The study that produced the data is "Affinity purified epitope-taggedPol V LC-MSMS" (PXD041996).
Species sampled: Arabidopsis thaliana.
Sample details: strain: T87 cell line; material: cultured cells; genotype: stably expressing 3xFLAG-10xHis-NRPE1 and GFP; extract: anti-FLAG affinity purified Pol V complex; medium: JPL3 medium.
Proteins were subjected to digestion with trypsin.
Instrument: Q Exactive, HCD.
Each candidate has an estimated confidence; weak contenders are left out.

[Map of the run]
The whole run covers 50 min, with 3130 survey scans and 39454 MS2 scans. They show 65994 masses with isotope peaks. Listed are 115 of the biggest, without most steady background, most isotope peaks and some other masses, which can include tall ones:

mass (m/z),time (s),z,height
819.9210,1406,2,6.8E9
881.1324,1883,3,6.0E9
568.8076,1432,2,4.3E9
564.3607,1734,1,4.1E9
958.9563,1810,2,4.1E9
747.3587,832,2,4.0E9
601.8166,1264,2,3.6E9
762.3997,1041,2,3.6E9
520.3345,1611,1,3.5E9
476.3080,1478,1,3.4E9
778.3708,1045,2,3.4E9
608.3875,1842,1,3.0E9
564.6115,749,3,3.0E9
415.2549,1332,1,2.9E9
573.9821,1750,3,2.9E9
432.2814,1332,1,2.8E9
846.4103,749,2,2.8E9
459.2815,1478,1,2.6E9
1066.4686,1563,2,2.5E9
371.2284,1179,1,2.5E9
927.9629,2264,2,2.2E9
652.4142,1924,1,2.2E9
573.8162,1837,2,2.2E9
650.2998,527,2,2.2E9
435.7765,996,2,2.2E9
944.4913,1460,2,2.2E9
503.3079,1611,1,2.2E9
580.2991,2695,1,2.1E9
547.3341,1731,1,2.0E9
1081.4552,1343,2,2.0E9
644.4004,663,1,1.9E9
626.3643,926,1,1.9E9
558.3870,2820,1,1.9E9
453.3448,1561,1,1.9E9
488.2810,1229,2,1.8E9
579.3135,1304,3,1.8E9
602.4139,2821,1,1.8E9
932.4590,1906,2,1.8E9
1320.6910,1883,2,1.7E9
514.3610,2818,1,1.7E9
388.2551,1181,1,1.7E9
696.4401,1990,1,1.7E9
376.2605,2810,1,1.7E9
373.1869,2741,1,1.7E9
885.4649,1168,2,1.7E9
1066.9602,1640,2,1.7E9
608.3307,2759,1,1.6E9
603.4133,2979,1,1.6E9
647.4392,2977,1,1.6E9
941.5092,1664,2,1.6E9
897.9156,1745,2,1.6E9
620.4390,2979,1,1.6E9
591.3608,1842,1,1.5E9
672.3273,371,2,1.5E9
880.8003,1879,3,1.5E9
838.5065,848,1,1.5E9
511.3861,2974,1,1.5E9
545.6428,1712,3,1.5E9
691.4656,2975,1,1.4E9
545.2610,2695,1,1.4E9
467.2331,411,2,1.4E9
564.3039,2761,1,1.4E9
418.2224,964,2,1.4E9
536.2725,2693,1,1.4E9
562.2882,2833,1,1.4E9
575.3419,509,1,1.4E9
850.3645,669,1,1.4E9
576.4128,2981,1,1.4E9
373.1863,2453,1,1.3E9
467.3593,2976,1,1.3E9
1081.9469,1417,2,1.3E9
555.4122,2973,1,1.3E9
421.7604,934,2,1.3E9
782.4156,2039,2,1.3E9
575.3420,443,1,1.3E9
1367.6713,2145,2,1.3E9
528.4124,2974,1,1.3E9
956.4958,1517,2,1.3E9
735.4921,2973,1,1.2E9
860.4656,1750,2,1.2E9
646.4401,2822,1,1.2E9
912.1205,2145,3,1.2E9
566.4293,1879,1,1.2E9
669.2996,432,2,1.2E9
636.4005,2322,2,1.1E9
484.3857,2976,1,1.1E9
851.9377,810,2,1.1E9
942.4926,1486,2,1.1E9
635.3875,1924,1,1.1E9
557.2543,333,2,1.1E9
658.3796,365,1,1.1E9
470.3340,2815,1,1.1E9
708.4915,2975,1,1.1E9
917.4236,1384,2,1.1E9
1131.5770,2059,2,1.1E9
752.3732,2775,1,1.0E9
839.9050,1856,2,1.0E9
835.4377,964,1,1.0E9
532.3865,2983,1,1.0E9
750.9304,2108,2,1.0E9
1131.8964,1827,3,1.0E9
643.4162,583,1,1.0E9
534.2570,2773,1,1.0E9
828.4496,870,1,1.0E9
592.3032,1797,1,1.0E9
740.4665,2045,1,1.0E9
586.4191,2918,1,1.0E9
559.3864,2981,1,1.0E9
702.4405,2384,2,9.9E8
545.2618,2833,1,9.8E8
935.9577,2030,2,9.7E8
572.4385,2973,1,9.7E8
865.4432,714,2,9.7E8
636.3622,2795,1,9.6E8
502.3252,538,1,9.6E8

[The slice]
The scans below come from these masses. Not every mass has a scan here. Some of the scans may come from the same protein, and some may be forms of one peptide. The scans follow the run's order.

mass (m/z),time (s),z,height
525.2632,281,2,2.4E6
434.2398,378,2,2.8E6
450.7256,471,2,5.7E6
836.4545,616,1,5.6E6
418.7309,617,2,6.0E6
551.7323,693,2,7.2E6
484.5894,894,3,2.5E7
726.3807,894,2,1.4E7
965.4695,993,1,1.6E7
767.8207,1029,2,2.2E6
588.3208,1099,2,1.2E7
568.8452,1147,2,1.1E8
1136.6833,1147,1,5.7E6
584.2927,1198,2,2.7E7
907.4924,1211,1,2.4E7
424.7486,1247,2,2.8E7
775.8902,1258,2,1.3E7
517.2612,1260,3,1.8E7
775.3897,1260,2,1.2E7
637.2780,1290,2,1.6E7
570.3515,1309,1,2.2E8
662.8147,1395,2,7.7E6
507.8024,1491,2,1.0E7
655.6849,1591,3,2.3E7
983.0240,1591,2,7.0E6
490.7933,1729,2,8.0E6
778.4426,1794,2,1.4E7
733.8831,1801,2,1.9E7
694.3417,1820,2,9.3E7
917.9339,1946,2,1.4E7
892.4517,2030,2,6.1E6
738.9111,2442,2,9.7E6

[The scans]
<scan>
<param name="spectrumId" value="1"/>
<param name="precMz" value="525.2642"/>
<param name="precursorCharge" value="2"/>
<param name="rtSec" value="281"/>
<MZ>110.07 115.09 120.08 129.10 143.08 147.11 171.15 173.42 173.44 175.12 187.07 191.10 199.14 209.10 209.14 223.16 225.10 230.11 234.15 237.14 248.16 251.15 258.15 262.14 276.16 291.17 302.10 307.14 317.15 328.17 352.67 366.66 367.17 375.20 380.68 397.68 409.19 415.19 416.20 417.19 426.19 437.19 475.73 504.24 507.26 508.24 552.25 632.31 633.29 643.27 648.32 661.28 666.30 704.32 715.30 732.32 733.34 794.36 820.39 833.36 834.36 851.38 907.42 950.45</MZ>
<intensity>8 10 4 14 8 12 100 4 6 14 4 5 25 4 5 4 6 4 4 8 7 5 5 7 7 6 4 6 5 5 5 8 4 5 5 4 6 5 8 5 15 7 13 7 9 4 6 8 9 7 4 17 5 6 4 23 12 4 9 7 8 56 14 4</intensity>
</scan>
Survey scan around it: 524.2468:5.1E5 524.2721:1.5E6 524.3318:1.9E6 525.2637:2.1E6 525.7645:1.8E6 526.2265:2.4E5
Assignments: 191.10 = y2, 415.19 = y4, 552.25 = y5, 666.30 = y6, 794.36 = y8, 397.68 = y8 2+, 851.38 = y9, 426.19 = y9 2+, 950.45 = y10, 475.73 = y10 2+, 199.14 = b2, 833.36 = y9-H2O, 834.36 = y9-NH3, 417.19 = y9-H2O 2+, 171.15 = a2, 209.10 = HA internal, 225.10 = HS internal, 110.07 = imm. H
Possible sequences:
#1 VVGGANHSHAT | 90%
Source protein: Catalase-3 (CAT3, Q42547)

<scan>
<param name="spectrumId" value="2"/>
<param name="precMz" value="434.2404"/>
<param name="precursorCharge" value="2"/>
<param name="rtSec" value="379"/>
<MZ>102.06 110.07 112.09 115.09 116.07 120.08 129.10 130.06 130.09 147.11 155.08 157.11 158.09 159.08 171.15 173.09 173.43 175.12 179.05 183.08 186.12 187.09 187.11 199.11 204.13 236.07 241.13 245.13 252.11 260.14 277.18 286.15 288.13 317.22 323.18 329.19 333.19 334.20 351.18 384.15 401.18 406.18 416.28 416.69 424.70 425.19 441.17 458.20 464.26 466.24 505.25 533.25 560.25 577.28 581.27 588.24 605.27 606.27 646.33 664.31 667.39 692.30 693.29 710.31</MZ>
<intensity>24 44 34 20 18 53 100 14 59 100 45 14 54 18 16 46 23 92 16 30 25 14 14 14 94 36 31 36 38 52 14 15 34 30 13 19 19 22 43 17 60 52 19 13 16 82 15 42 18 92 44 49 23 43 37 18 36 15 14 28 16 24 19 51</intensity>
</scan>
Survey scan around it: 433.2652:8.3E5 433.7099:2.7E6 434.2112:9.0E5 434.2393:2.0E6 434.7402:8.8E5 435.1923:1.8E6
Assignments: 147.11 = y1, 204.13 = y2, 317.22 = y3, 416.28 = y4, 277.18 = y5 2+, 667.39 = y7, 334.20 = y7 2+, 129.10 = y1-H2O, 130.09 = y1-NH3, 186.12 = y2-H2O, 187.11 = y2-NH3, 183.08 = b2-H2O, 533.25 = b6-H2O, 646.33 = b7-H2O, 102.06 = a1, 173.09 = a2, 252.11 = GGH internal, 351.18 = GGHV internal, 110.07 = imm. H
Possible sequences:
#1 EAGGHVIGK | 99%
Source protein: Uncharacterized protein (At5g64250, A0A654GDX4)
Apparently also in the isolation window: REDGFSR [z=2] - 175.12 = y1, 286.15 = b2, 401.18 = b3, 458.20 = b4, 466.24 = y4, 581.27 = y5, 605.27 = b5, 692.30 = b6, 710.31 = y6

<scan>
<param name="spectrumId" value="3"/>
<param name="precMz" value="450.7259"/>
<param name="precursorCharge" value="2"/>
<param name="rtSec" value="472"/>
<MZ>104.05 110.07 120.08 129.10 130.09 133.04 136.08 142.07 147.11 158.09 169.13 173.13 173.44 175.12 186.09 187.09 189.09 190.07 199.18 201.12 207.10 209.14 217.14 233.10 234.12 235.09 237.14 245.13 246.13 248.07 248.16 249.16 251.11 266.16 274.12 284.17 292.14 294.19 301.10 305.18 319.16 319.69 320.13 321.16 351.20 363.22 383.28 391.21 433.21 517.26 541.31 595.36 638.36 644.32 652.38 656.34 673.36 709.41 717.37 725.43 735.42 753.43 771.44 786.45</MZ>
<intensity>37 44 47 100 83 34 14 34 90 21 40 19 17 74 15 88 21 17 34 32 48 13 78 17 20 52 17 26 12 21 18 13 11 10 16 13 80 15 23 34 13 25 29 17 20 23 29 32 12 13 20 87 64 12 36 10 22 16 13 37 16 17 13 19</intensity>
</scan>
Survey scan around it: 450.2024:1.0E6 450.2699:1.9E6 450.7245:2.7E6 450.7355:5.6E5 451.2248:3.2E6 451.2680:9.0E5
Assignments: 147.11 = y1, 248.16 = y2, 541.31 = y5, 638.36 = y6, 319.69 = y6 2+, 129.10 = y1-H2O, 130.09 = y1-NH3, 235.09 = a2, 391.21 = PGHV internal, 104.05 = imm. M, 110.07 = imm. H
Possible sequences:
#1 MMPGHVTK | 70%
Source protein: Multicopper oxidase LPR2 (LPR2, Q949X9), if the peptide is right

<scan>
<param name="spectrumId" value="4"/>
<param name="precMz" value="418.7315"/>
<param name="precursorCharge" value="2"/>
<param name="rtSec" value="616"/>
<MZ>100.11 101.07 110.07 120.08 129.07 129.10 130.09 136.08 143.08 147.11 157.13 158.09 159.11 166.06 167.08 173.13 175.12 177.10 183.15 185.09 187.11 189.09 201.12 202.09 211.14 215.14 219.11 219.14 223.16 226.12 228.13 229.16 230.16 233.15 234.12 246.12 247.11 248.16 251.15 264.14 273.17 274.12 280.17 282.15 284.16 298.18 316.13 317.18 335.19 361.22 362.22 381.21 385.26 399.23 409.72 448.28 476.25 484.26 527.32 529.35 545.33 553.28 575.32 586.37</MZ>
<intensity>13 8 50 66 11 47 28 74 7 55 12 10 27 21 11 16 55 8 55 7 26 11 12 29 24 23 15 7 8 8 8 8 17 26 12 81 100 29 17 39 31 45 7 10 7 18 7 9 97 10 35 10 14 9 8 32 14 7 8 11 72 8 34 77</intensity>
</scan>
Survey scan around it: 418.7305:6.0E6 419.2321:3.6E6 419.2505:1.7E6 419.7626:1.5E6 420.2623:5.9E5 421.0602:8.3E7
Assignments: 147.11 = y1, 248.16 = y2, 335.19 = y3, 448.28 = y4, 545.33 = y5, 273.17 = y5 2+, 129.10 = y1-H2O, 130.09 = y1-NH3, 317.18 = y3-H2O, 527.32 = y5-H2O, 274.12 = b2-H2O, 484.26 = b4-H2O, 101.07 = a1, 264.14 = a2, 409.72 = precursor-H2O 2+, 280.17 = PIS-H2O internal, 298.18 = PIS internal, 399.23 = PIST internal, 136.08 = imm. Y
Possible sequences:
#1 QYPISTK | 99%
Source protein: Methionine aminopeptidase 1A (MAP1A, Q9SLN5)

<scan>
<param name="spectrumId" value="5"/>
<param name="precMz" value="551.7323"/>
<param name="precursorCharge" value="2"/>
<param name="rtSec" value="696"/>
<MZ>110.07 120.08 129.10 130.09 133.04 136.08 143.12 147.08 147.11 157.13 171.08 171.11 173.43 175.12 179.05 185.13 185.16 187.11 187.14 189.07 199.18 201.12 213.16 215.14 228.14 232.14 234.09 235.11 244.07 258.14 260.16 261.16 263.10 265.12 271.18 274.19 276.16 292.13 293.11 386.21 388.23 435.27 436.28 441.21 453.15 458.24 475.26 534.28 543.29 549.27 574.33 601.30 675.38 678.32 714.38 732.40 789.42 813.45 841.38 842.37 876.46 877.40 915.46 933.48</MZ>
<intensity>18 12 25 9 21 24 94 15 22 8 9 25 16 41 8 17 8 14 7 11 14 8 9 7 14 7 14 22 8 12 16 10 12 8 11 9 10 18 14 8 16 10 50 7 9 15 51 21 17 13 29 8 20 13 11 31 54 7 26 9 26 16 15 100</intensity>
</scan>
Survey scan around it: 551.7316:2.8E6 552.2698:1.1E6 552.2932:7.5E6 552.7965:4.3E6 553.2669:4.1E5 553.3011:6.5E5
Assignments: 147.11 = y1, 276.16 = y2, 549.27 = y4, 678.32 = y5, 841.38 = y6, 129.10 = y1-H2O, 130.09 = y1-NH3, 258.14 = y2-H2O, 244.07 = b2-H2O, 133.04 = a1, 234.09 = a2, 136.08 = imm. Y
Possible sequences:
#1 C[Carbamidomethyl]TYEC[Carbamidomethyl]LEK | 90%
Source protein: Methionine aminopeptidase 1A (MAP1A, Q9SLN5)

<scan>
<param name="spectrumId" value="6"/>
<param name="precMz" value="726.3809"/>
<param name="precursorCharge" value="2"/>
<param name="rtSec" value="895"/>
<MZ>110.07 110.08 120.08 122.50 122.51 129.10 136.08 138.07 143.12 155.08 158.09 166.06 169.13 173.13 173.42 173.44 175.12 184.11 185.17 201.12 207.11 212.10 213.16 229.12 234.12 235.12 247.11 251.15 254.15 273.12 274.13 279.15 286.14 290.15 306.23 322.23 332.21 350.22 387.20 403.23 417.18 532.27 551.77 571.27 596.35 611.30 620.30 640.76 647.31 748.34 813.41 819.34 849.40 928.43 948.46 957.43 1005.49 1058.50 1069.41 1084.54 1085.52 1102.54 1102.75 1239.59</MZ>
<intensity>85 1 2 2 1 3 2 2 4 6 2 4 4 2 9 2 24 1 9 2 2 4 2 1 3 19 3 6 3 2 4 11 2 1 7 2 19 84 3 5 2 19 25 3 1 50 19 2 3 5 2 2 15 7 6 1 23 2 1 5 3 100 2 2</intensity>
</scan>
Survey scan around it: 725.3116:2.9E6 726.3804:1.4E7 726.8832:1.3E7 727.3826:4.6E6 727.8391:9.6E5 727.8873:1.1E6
Assignments: 175.12 = y1, 290.15 = y2, 403.23 = y3, 532.27 = y4, 647.31 = y5, 748.34 = y6, 849.40 = y7, 948.46 = y8, 1005.49 = y9, 1102.54 = y10, 551.77 = y10 2+, 620.30 = y11 2+, 213.16 = b2, 350.22 = b3, 158.09 = y1-NH3, 273.12 = y2-NH3, 1084.54 = y10-H2O, 1085.52 = y10-NH3, 611.30 = y11-H2O 2+, 332.21 = b3-H2O, 185.17 = a2, 322.23 = a3, 155.08 = PG internal, 173.13 = VT-CO internal, 201.12 = VT internal, 229.12 = ID internal, 235.12 = HP internal, 251.15 = IH internal, 254.15 = PGV internal, 571.27 = PGVTTD internal, 110.07 = imm. H
Possible sequences:
#1 VIHPGVTTDEIDR | 99%
Source protein: Methionine aminopeptidase 1A (MAP1A, Q9SLN5)

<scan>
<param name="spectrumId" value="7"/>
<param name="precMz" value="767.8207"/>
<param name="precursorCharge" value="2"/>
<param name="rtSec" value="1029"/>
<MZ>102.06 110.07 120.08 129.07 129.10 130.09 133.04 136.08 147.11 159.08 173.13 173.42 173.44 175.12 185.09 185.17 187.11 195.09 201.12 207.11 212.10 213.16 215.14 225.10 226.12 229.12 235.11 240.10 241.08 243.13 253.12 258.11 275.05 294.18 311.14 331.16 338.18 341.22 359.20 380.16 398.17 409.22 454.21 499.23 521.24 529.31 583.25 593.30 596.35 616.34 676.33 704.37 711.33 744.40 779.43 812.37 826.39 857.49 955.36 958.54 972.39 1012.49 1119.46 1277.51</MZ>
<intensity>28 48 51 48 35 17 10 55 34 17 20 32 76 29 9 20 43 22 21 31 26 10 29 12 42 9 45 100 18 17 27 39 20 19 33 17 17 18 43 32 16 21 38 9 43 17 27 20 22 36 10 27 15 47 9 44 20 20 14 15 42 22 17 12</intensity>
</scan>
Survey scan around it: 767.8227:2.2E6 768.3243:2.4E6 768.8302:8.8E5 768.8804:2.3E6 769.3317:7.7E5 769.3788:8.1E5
Assignments: 147.11 = y1, 294.18 = y2, 454.21 = y3, 583.25 = y4, 812.37 = y6, 972.39 = y7, 1119.46 = y8, 1277.51 = y10, 258.11 = b2, 129.10 = y1-H2O, 130.09 = y1-NH3, 955.36 = y7-NH3, 240.10 = b2-H2O, 241.08 = b2-NH3, 311.14 = b3-H2O, 398.17 = b4-H2O, 102.06 = a1, 120.08 = imm. F, 133.04 = imm. C(cam)
Possible sequences:
#1 EQASFC[Carbamidomethyl]TQEC[Carbamidomethyl]FK | 99%
Source protein: Methionine aminopeptidase 1A (MAP1A, Q9SLN5)

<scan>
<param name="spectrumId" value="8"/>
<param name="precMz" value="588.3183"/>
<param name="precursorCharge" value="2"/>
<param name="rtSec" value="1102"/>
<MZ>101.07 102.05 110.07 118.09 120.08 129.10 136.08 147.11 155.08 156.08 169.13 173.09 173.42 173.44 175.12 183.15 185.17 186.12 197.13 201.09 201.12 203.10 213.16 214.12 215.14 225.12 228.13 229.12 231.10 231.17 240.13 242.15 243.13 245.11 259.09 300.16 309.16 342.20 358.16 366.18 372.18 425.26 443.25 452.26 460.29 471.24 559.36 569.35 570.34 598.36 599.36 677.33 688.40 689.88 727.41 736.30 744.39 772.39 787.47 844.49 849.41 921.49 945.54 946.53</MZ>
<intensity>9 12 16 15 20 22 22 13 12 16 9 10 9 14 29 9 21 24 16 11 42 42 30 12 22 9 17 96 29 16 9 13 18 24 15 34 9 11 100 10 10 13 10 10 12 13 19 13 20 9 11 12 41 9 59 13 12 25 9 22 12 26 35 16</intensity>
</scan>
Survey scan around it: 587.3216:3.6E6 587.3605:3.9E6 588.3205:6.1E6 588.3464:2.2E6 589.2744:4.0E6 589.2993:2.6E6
Assignments: 175.12 = y1, 460.29 = y4, 559.36 = y5, 688.40 = y6, 787.47 = y7, 844.49 = y8, 945.54 = y9, 231.10 = b2, 203.10 = a2, 102.05 = imm. E
Possible sequences:
#1 TETGVEVLTAR | 99%
Source protein: Methionine aminopeptidase 1A (MAP1A, Q9SLN5)

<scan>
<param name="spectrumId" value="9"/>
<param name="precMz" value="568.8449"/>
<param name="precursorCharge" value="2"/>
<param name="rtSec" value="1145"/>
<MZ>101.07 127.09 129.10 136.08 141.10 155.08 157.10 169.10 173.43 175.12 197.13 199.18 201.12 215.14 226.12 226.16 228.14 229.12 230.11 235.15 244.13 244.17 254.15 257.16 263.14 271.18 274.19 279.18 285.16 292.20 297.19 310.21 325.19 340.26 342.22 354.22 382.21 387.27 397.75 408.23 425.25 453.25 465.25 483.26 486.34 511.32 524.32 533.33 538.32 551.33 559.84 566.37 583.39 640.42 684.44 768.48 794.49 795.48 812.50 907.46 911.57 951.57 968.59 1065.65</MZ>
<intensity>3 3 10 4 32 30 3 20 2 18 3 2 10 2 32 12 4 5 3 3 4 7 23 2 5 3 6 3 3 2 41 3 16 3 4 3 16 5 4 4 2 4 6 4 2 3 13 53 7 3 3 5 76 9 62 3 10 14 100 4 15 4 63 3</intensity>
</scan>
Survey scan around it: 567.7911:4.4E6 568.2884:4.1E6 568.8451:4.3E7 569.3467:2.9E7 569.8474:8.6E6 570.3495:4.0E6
Assignments: 175.12 = y1, 274.19 = y2, 387.27 = y3, 486.34 = y4, 583.39 = y5, 292.20 = y5 2+, 684.44 = y6, 812.50 = y7, 911.57 = y8, 968.59 = y9, 1065.65 = y10, 533.33 = y10 2+, 169.10 = b2, 226.12 = b3, 325.19 = b4, 453.25 = b5, 257.16 = y2-NH3, 566.37 = y5-NH3, 794.49 = y7-H2O, 795.48 = y7-NH3, 397.75 = y7-H2O 2+, 951.57 = y9-NH3, 524.32 = y10-H2O 2+, 141.10 = a2, 297.19 = a4, 425.25 = a5, 559.84 = precursor-H2O 2+, 127.09 = PG-CO internal, 129.10 = GV-CO internal, 155.08 = PG internal, 157.10 = GV internal, 197.13 = PV internal, 228.14 = VQ internal, 230.11 = QT internal, 254.15 = PGV internal, 285.16 = GVQ internal, 310.21 = PVI internal, 382.21 = PGVQ internal, 483.26 = PGVQT internal, 101.07 = imm. Q
Possible sequences:
#1 APGVQTPVIVR | 99%
Source protein: Catalase-3 (CAT3, Q42547) (or a close relative)

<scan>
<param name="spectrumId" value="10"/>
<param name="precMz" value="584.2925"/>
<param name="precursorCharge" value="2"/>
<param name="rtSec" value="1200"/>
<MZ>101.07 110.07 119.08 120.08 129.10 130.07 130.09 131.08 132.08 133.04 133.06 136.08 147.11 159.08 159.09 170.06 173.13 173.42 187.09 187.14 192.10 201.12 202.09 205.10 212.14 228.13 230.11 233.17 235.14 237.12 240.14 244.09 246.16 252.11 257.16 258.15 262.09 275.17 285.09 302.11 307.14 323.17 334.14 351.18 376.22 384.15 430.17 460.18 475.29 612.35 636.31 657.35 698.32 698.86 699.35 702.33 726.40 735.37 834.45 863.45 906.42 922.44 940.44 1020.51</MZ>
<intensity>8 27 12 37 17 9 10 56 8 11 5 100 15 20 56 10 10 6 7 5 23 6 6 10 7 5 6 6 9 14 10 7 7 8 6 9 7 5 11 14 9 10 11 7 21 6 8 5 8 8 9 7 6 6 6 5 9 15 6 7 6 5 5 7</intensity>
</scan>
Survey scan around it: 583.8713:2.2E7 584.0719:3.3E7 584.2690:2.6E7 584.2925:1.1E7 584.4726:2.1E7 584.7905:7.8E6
Assignments: 147.11 = y1, 307.14 = y2, 698.32 = y5, 940.44 = y7, 228.13 = b2, 129.10 = y1-H2O, 130.09 = y1-NH3, 922.44 = y7-H2O, 101.07 = imm. Q, 133.04 = imm. C(cam), 136.08 = imm. Y
Possible sequences:
#1 VQELYDLC[Carbamidomethyl]K | 60%
Source protein: Plant cysteine oxidase 3 (PCO3, Q1G3U6), if the peptide is right

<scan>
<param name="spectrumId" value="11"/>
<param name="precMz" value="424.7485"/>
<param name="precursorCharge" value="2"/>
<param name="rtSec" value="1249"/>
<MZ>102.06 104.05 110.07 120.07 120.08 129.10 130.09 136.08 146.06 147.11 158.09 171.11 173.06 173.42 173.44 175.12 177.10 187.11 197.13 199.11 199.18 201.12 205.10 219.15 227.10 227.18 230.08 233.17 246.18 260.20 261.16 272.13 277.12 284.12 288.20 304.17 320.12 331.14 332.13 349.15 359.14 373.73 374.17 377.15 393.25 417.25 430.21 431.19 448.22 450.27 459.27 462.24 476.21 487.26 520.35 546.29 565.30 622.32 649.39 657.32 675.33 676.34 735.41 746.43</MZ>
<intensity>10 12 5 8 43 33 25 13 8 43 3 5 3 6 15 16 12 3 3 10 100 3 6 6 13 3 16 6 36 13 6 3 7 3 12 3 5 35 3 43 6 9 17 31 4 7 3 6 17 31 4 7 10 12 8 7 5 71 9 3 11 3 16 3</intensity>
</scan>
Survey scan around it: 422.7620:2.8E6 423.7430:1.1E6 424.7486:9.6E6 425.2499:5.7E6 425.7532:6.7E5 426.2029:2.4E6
Assignments: 147.11 = y1, 246.18 = y2, 393.25 = y3, 450.27 = y4, 565.30 = y5, 622.32 = y6, 735.41 = y7, 227.18 = b2, 129.10 = y1-H2O, 130.09 = y1-NH3, 199.18 = a2, 171.11 = IG internal, 173.06 = GD internal, 177.10 = GF-CO internal, 205.10 = GF internal, 230.08 = GDG internal, 304.17 = GFV internal, 320.12 = DGF internal, 377.15 = GDGF internal, 120.08 = imm. F
Possible sequences:
#1 LIGDGFVK | 99%
Source protein: Aldo-keto reductase family 4 member C8 (AKR4C8, O80944)

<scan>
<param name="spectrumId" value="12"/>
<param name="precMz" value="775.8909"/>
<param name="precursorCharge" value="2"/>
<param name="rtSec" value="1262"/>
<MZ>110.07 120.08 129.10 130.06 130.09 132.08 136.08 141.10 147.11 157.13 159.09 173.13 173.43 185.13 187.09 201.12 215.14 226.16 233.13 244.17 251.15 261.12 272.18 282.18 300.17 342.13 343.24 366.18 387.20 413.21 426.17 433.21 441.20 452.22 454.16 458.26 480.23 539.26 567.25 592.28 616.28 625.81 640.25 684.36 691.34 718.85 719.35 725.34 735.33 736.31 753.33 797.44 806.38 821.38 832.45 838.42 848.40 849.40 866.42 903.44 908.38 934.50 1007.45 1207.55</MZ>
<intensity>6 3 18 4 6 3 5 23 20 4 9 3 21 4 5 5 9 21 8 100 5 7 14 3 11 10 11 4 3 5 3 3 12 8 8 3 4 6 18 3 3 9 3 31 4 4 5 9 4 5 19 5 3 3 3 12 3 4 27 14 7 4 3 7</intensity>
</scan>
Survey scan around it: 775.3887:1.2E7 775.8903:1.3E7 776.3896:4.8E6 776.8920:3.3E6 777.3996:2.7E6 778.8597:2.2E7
Assignments: 147.11 = y1, 244.17 = y2, 343.24 = y3, 458.26 = y4, 684.36 = y6, 797.44 = y7, 934.50 = y8, 625.81 = y11 2+, 718.85 = y12 2+, 300.17 = b2, 387.20 = b3, 616.28 = b5, 753.33 = b6, 866.42 = b7, 1207.55 = b10, 129.10 = y1-H2O, 130.09 = y1-NH3, 226.16 = y2-H2O, 735.33 = b6-H2O, 736.31 = b6-NH3, 848.40 = b7-H2O, 272.18 = a2, 725.34 = a6, 838.42 = a7, 251.15 = HL internal, 342.13 = PED internal, 366.18 = DHL internal, 441.20 = PEDV internal, 480.23 = NDHL internal, 110.07 = imm. H, 159.09 = imm. W, 719.35 = y12 2+ 13C, 849.40 = b7-H2O 13C
Possible sequences:
#1 LWSNDHLPEDVPK with an M+1 precursor | 99%
Source protein: Aldo-keto reductase family 4 member C8 (AKR4C8, O80944)

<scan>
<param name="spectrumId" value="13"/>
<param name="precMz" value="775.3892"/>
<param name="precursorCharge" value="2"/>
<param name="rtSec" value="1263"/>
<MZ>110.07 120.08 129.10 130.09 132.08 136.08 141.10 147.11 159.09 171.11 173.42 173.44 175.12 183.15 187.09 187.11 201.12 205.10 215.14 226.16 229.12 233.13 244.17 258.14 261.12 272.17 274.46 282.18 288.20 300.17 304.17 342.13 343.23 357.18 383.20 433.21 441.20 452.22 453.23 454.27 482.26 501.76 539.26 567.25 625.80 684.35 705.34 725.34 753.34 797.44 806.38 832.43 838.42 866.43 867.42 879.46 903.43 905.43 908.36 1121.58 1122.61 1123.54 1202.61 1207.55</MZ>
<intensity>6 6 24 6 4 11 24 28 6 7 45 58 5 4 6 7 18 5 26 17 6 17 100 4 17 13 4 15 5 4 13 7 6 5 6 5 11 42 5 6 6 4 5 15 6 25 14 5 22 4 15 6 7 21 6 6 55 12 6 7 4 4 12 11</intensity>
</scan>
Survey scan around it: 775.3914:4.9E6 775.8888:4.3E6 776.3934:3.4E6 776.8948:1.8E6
Assignments: 147.11 = y1, 244.17 = y2, 343.23 = y3, 684.35 = y6, 797.44 = y7, 625.80 = y11 2+, 300.17 = b2, 753.34 = b6, 866.43 = b7, 1207.55 = b10, 129.10 = y1-H2O, 130.09 = y1-NH3, 226.16 = y2-H2O, 272.17 = a2, 725.34 = a6, 838.42 = a7, 342.13 = PED internal, 441.20 = PEDV internal, 110.07 = imm. H, 159.09 = imm. W
Possible sequences:
#1 LWSNDHLPEDVPK | 99%
Source protein: Aldo-keto reductase family 4 member C8 (AKR4C8, O80944)

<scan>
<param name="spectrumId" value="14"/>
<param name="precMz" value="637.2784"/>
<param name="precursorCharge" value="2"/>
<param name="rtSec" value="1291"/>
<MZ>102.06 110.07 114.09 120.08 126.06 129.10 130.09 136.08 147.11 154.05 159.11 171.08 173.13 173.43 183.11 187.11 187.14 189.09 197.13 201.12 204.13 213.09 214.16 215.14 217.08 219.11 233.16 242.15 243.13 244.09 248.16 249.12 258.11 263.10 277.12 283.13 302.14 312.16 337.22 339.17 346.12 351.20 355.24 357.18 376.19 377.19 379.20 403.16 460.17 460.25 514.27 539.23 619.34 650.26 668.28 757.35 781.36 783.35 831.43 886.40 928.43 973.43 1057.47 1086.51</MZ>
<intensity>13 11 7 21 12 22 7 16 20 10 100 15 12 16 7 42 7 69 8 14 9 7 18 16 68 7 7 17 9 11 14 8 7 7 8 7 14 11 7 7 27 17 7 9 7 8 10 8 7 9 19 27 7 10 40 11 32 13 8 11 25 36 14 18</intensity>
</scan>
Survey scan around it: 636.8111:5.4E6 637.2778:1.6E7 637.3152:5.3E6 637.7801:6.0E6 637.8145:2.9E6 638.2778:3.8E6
Assignments: 147.11 = y1, 248.16 = y2, 379.20 = y3, 539.23 = y4, 668.28 = y5, 781.36 = y6, 928.43 = y7, 1057.47 = y8, 217.08 = b2, 346.12 = b3, 129.10 = y1-H2O, 130.09 = y1-NH3, 650.26 = y5-H2O, 189.09 = a2, 102.06 = imm. E, 120.08 = imm. F
Possible sequences:
#1 SEEFIEC[Carbamidomethyl]MTK | 99%
Source protein: Multicopper oxidase LPR2 (LPR2, Q949X9)

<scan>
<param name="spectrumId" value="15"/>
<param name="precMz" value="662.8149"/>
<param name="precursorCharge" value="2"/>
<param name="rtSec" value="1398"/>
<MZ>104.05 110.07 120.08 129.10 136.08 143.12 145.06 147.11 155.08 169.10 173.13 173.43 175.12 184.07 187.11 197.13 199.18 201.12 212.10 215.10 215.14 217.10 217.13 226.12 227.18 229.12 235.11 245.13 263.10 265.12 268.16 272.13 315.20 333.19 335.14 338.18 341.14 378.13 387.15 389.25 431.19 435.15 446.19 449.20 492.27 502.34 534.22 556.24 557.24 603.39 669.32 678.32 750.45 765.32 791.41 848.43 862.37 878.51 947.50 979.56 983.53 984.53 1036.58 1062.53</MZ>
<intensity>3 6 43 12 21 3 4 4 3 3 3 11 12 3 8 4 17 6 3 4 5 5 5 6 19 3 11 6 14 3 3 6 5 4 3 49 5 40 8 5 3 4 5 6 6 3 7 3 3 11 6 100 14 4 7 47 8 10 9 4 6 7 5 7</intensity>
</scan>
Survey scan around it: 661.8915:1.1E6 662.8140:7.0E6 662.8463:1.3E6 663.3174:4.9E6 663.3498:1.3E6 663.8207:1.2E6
Assignments: 175.12 = y1, 338.18 = y2, 678.32 = y5, 791.41 = y6, 848.43 = y7, 947.50 = y8, 1062.53 = y9, 263.10 = b2, 378.13 = b3, 534.22 = b5, 235.11 = a2, 187.11 = DV-CO internal, 215.10 = DV internal, 226.12 = PQ internal, 268.16 = GIP internal, 272.13 = DVG internal, 387.15 = DDVG internal, 120.08 = imm. F, 136.08 = imm. Y
Possible sequences:
#1 FDDVGIPQDYR | 99%
Source protein: Catalase-3 (CAT3, Q42547)

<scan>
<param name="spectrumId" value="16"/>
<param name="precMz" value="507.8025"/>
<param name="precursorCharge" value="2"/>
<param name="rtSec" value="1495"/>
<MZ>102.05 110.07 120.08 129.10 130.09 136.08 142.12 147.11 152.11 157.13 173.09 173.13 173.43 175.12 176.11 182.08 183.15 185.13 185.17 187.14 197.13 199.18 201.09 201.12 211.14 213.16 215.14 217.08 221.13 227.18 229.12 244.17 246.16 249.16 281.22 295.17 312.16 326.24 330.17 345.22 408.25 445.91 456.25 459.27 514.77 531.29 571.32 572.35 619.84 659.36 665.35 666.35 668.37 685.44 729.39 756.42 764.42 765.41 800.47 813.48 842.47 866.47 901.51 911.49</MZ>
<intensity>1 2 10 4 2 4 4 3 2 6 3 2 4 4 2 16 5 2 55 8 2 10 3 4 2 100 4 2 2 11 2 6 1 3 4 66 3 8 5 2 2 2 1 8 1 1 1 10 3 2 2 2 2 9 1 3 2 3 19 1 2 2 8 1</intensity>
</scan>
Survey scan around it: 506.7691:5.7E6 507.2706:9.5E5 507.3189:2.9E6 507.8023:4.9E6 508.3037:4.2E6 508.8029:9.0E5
Assignments: 175.12 = y1, 246.16 = y2, 345.22 = y3, 459.27 = y4, 572.35 = y5, 685.44 = y6, 800.47 = y7, 901.51 = y8, 215.14 = b2, 330.17 = b3, 197.13 = b2-H2O, 312.16 = b3-H2O, 187.14 = a2
Possible sequences:
#1 LTDLLNVAR | 99%
Source protein: Aldo-keto reductase family 4 member C8 (AKR4C8, O80944)

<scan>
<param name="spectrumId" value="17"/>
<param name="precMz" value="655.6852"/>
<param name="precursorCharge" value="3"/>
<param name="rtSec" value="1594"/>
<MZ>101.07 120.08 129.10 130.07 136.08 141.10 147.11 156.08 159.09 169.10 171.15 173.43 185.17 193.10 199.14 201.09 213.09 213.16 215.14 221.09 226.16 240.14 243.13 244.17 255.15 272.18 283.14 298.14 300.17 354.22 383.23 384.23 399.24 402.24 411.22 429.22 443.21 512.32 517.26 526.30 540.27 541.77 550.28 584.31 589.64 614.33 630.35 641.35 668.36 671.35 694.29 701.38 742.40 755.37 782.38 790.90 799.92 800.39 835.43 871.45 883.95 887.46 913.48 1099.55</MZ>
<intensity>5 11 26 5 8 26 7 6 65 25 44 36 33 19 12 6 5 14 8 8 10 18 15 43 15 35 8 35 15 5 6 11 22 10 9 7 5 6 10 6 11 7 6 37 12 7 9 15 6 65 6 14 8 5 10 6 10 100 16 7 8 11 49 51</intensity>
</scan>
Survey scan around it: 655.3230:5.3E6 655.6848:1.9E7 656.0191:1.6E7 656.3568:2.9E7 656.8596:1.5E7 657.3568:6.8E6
Assignments: 147.11 = y1, 244.17 = y2, 402.24 = y4, 517.26 = y5, 630.35 = y6, 701.38 = y7, 887.46 = y8, 1099.55 = y10, 550.28 = y10 2+, 614.33 = y11 2+, 799.92 = y14 2+, 835.43 = y15 2+, 883.95 = y16 2+, 589.64 = y16 3+, 199.14 = b2, 668.36 = b12 2+, 129.10 = y1-H2O, 226.16 = y2-H2O, 384.23 = y4-H2O, 541.77 = y10-NH3 2+, 790.90 = y14-H2O 2+, 171.15 = a2, 298.14 = PAE internal, 411.22 = PAEI internal, 443.21 = AEIE internal, 540.27 = PAEIE internal, 159.09 = imm. W
Possible sequences:
#1 VVPAEIEKPDWAIDGTPK | 99%
Source protein: Methionine aminopeptidase 1A (MAP1A, Q9SLN5)

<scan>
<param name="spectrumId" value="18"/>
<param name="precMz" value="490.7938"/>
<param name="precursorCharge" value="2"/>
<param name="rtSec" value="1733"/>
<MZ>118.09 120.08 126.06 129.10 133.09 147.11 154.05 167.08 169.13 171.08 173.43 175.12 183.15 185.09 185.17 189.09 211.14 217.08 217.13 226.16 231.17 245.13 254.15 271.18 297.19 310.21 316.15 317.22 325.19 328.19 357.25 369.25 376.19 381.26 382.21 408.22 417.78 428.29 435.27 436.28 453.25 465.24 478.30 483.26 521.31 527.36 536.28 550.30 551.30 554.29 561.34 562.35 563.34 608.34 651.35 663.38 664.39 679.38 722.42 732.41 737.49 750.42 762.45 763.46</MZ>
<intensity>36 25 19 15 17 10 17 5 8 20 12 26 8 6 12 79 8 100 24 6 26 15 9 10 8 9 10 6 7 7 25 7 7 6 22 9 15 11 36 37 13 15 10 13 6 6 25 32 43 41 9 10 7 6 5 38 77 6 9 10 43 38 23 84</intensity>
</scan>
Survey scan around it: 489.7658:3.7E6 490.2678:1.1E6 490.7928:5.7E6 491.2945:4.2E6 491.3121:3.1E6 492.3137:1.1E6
Against scan 9, this peptide measures about 156.10 Da lighter. The peaks in common include that scan's b4 and b5. Moved by the same mass: scan 9's y2 to 118.09 (y1 here), y3 to 231.17 (y2 here).
Assignments: 118.09 = y1, 231.17 = y2, 325.19 = b4, 453.25 = b5, 554.29 = b6, 651.35 = b7, 750.42 = b8, 536.28 = b6-H2O, 732.41 = b8-H2O, 297.19 = a4, 722.42 = a8
Possible sequences:
#1 APGVQTPVIV | 99%
Source protein: Catalase-3 (CAT3, Q42547) (or a close relative)

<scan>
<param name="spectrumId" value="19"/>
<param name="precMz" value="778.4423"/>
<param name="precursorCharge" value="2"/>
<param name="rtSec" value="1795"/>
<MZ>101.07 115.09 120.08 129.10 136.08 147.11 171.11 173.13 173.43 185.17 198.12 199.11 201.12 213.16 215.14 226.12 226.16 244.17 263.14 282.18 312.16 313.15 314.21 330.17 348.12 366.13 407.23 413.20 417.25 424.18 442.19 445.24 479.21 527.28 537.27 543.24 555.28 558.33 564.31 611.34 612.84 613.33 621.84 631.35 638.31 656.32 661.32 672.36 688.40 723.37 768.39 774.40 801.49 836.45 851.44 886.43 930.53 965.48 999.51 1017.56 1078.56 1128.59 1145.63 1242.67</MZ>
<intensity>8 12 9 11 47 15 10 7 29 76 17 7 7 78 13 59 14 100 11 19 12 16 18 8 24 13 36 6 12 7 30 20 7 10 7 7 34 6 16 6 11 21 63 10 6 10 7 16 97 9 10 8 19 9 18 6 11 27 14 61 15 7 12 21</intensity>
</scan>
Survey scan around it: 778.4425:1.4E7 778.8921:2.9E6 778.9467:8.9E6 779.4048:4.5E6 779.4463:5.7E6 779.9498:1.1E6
Assignments: 147.11 = y1, 244.17 = y2, 407.23 = y3, 688.40 = y6, 801.49 = y7, 930.53 = y8, 1017.56 = y9, 1145.63 = y10, 1242.67 = y11, 621.84 = y11 2+, 672.36 = y12 2+, 213.16 = b2, 314.21 = b3, 129.10 = y1-H2O, 226.16 = y2-H2O, 1128.59 = y10-NH3, 564.31 = y10-H2O 2+, 612.84 = y11-H2O 2+, 613.33 = y11-NH3 2+, 185.17 = a2, 171.11 = TP-CO internal, 198.12 = PQ-CO internal, 199.11 = TP internal, 215.14 = IT internal, 226.12 = PQ internal, 282.18 = IPA internal, 312.16 = SEI-H2O internal, 313.15 = PQS internal, 330.17 = SEI internal, 442.19 = PQSE internal, 445.24 = PALY internal, 555.28 = PQSEI internal, 101.07 = imm. Q, 136.08 = imm. Y
Possible sequences:
#1 VITPQSEIPALYPK | 99%
Source protein: Plant cysteine oxidase 3 (PCO3, Q1G3U6)

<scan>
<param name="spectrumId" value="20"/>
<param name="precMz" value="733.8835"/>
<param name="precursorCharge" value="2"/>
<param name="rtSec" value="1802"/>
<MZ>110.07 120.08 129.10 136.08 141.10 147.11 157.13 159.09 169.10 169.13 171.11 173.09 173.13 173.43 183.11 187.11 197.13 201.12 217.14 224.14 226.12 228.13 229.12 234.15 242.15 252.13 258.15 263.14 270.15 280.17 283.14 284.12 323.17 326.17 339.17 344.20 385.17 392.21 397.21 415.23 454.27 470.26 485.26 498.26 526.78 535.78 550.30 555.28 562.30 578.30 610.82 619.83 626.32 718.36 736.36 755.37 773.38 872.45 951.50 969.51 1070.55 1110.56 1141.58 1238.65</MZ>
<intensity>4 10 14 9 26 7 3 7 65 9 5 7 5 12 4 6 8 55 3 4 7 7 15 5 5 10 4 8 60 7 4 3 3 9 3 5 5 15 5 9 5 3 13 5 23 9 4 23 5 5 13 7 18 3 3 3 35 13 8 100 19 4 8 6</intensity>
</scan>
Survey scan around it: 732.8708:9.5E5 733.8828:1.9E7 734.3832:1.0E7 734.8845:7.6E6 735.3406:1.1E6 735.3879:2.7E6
Assignments: 147.11 = y1, 234.15 = y2, 392.21 = y4, 555.28 = y5, 626.32 = y6, 773.38 = y7, 872.45 = y8, 969.51 = y9, 485.26 = y9 2+, 1070.55 = y10, 535.78 = y10 2+, 1141.58 = y11, 1238.65 = y12, 619.83 = y12 2+, 229.12 = b2, 326.17 = b3, 397.21 = b4, 498.26 = b5, 129.10 = y1-H2O, 755.37 = y7-H2O, 951.50 = y9-H2O, 526.78 = y10-H2O 2+, 562.30 = y11-H2O 2+, 610.82 = y12-H2O 2+, 201.12 = a2, 470.26 = a5, 141.10 = PA-CO internal, 169.10 = PA internal, 169.13 = PV-CO internal, 173.09 = AT internal, 197.13 = PV internal, 252.13 = PAT-H2O internal, 270.15 = PAT internal, 344.20 = PVF internal, 415.23 = PVFA internal, 578.30 = PVFAY internal, 120.08 = imm. F, 136.08 = imm. Y
Possible sequences:
#1 DLPATPVFAYGTSK | 99%
Source protein: Multicopper oxidase LPR2 (LPR2, Q949X9)

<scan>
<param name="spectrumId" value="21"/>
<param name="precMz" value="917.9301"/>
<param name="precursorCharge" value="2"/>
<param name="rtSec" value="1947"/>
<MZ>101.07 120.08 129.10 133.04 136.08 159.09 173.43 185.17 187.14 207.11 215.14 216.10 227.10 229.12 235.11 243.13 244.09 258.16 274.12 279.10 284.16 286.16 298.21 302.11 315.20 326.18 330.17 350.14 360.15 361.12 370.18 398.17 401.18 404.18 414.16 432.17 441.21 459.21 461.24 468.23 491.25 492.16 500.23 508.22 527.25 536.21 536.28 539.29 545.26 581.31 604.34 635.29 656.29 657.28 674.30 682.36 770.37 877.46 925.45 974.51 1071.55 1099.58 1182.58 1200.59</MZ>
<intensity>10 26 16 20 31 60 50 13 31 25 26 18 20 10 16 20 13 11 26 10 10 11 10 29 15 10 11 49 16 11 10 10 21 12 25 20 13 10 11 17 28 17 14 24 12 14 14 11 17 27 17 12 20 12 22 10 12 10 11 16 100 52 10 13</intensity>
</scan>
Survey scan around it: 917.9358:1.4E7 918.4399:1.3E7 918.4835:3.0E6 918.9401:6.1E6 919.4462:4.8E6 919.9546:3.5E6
Assignments: 491.25 = y4, 604.34 = y5, 877.46 = y7, 974.51 = y8, 1071.55 = y9, 536.28 = y9 2+, 1200.59 = y10, 235.11 = b2, 350.14 = b3, 536.21 = b4, 635.29 = b5, 129.10 = y1-H2O, 1182.58 = y10-H2O, 207.11 = a2, 508.22 = a4, 468.23 = PPC[Carbamidomethyl]I internal, 581.31 = PPC[Carbamidomethyl]II internal, 682.36 = PPC[Carbamidomethyl]IIT internal, 101.07 = imm. Q, 133.04 = imm. C(cam), 136.08 = imm. Y, 159.09 = imm. W
Possible sequences:
#1 AYDWVEPPC[Carbamidomethyl]IITQDK | 90%
Source protein: Plant cysteine oxidase 3 (PCO3, Q1G3U6)

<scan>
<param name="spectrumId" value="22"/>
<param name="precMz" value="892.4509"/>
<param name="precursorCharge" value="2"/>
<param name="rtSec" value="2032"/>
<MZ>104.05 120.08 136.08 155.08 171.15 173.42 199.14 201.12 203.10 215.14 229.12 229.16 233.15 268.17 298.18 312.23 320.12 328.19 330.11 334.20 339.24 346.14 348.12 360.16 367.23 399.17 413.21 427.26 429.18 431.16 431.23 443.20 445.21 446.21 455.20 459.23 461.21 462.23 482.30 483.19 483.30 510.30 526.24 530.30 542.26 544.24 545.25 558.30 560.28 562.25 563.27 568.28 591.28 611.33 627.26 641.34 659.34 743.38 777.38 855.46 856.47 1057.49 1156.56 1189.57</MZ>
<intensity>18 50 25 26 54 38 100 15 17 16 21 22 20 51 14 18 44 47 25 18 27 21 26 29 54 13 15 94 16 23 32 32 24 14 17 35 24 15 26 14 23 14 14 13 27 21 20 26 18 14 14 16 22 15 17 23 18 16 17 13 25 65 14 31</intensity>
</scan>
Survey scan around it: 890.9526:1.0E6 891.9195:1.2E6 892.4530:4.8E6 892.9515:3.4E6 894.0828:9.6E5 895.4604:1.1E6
Assignments: 627.26 = y5, 1057.49 = y9, 1156.56 = y10, 399.17 = b4-NH3, 120.08 = imm. F, 136.08 = imm. Y
Possible sequences:
#1 FNPGLVVPGIYYSDDK | 55%
Source protein: Catalase-3 (CAT3, Q42547), if the peptide is right

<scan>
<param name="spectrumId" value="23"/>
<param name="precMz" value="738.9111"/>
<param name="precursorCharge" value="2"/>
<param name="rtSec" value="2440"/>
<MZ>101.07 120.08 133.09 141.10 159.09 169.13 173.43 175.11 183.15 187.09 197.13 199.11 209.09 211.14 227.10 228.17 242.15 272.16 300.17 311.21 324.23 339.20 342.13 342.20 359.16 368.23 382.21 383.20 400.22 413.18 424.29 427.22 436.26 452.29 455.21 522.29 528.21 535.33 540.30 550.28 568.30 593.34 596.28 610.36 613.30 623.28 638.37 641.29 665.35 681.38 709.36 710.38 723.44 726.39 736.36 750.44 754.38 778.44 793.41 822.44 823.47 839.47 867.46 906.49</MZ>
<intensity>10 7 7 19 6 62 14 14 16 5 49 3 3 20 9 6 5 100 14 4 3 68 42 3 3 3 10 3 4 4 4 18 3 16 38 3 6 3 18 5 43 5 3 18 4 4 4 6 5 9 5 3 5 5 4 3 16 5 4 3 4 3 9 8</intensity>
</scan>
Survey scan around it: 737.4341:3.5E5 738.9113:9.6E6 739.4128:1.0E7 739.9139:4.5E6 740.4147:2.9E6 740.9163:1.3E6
Assignments: 175.11 = y2, 272.16 = y3, 400.22 = y4, 610.36 = y6, 723.44 = y7, 300.17 = b2, 641.29 = b5, 754.38 = b6, 867.46 = b7, 382.21 = y4-H2O, 383.20 = y4-NH3, 593.34 = y6-NH3, 623.28 = b5-H2O, 736.36 = b6-H2O, 613.30 = a5, 726.39 = a6, 839.47 = a7, 324.23 = ILP internal, 339.20 = PLQ internal, 342.13 = PED internal, 413.18 = WPE internal, 436.26 = PLQP internal, 452.29 = LPLQ internal, 455.21 = PEDI internal, 528.21 = WPED internal, 535.33 = PLQPV internal, 568.30 = PEDIL internal, 665.35 = PEDILP internal, 101.07 = imm. Q, 159.09 = imm. W
Possible sequences:
#1 IWPEDILPLQPVG | 99%
Source protein: Catalase-3 (CAT3, Q42547) (or a close relative)

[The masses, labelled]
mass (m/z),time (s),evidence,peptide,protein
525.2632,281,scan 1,VVGGANHSHAT,CAT3
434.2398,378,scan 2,EAGGHVIGK,Uncharacterized protein (A0A654GDX4)
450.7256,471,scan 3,MMPGHVTK (uncertain),"LPR2, if the peptide is right"
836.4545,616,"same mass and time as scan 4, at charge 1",QYPISTK,MAP1A
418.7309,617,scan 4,QYPISTK,MAP1A
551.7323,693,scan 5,C[Carbamidomethyl]TYEC[Carbamidomethyl]LEK,MAP1A
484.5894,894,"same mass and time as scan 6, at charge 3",VIHPGVTTDEIDR,MAP1A
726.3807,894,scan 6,VIHPGVTTDEIDR,MAP1A
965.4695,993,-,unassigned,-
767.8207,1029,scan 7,EQASFC[Carbamidomethyl]TQEC[Carbamidomethyl]FK,MAP1A
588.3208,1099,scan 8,TETGVEVLTAR,MAP1A
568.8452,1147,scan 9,APGVQTPVIVR,CAT3 (or a close relative)
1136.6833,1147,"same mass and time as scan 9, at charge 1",APGVQTPVIVR,CAT3 (or a close relative)
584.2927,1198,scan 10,VQELYDLC[Carbamidomethyl]K (uncertain),"PCO3, if the peptide is right"
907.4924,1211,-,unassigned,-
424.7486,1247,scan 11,LIGDGFVK,AKR4C8
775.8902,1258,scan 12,LWSNDHLPEDVPK with an M+1 precursor,AKR4C8
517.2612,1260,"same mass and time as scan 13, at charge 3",LWSNDHLPEDVPK,AKR4C8
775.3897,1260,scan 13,LWSNDHLPEDVPK,AKR4C8
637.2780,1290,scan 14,SEEFIEC[Carbamidomethyl]MTK,LPR2
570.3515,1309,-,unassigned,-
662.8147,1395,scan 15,FDDVGIPQDYR,CAT3
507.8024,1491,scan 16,LTDLLNVAR,AKR4C8
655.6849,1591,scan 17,VVPAEIEKPDWAIDGTPK,MAP1A
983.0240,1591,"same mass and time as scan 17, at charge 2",VVPAEIEKPDWAIDGTPK,MAP1A
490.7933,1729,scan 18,APGVQTPVIV,CAT3 (or a close relative)
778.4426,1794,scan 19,VITPQSEIPALYPK,PCO3
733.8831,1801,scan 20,DLPATPVFAYGTSK,LPR2
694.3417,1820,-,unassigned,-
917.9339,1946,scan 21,AYDWVEPPC[Carbamidomethyl]IITQDK,PCO3
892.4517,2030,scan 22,FNPGLVVPGIYYSDDK (uncertain),"CAT3, if the peptide is right"
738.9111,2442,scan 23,IWPEDILPLQPVG,CAT3 (or a close relative)

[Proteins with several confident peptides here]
- Scans 1, 9, 15, 18 and 23: 5 peptides of Catalase-3 (CAT3, Q42547). These scans cover residues 92-102, 190-200, 242-252 and 292-304 of its 492 residues. 3 of the peptides could also come from a close relative. Scan 22 may belong here too.
- Scans 4, 5, 6, 7, 8 and 17: 6 peptides of Methionine aminopeptidase 1A (MAP1A, Q9SLN5). These scans cover residues 37-48, 103-109, 111-128, 167-179, 262-269 and 375-385 of its 398 residues.
- Scans 11, 12, 13 and 16: 3 peptides of Aldo-keto reductase family 4 member C8 (AKR4C8, O80944). These scans cover residues 61-68, 78-90 and 161-169 of its 311 residues.
- Scans 14 and 20: 2 peptides of Multicopper oxidase LPR2 (LPR2, Q949X9). These scans cover residues 84-97 and 486-495 of its 581 residues. Scan 3 may belong here too.
- Scans 19 and 21: 2 peptides of Plant cysteine oxidase 3 (PCO3, Q1G3U6). These scans cover residues 151-165 and 183-196 of its 282 residues. Scan 10 may belong here too.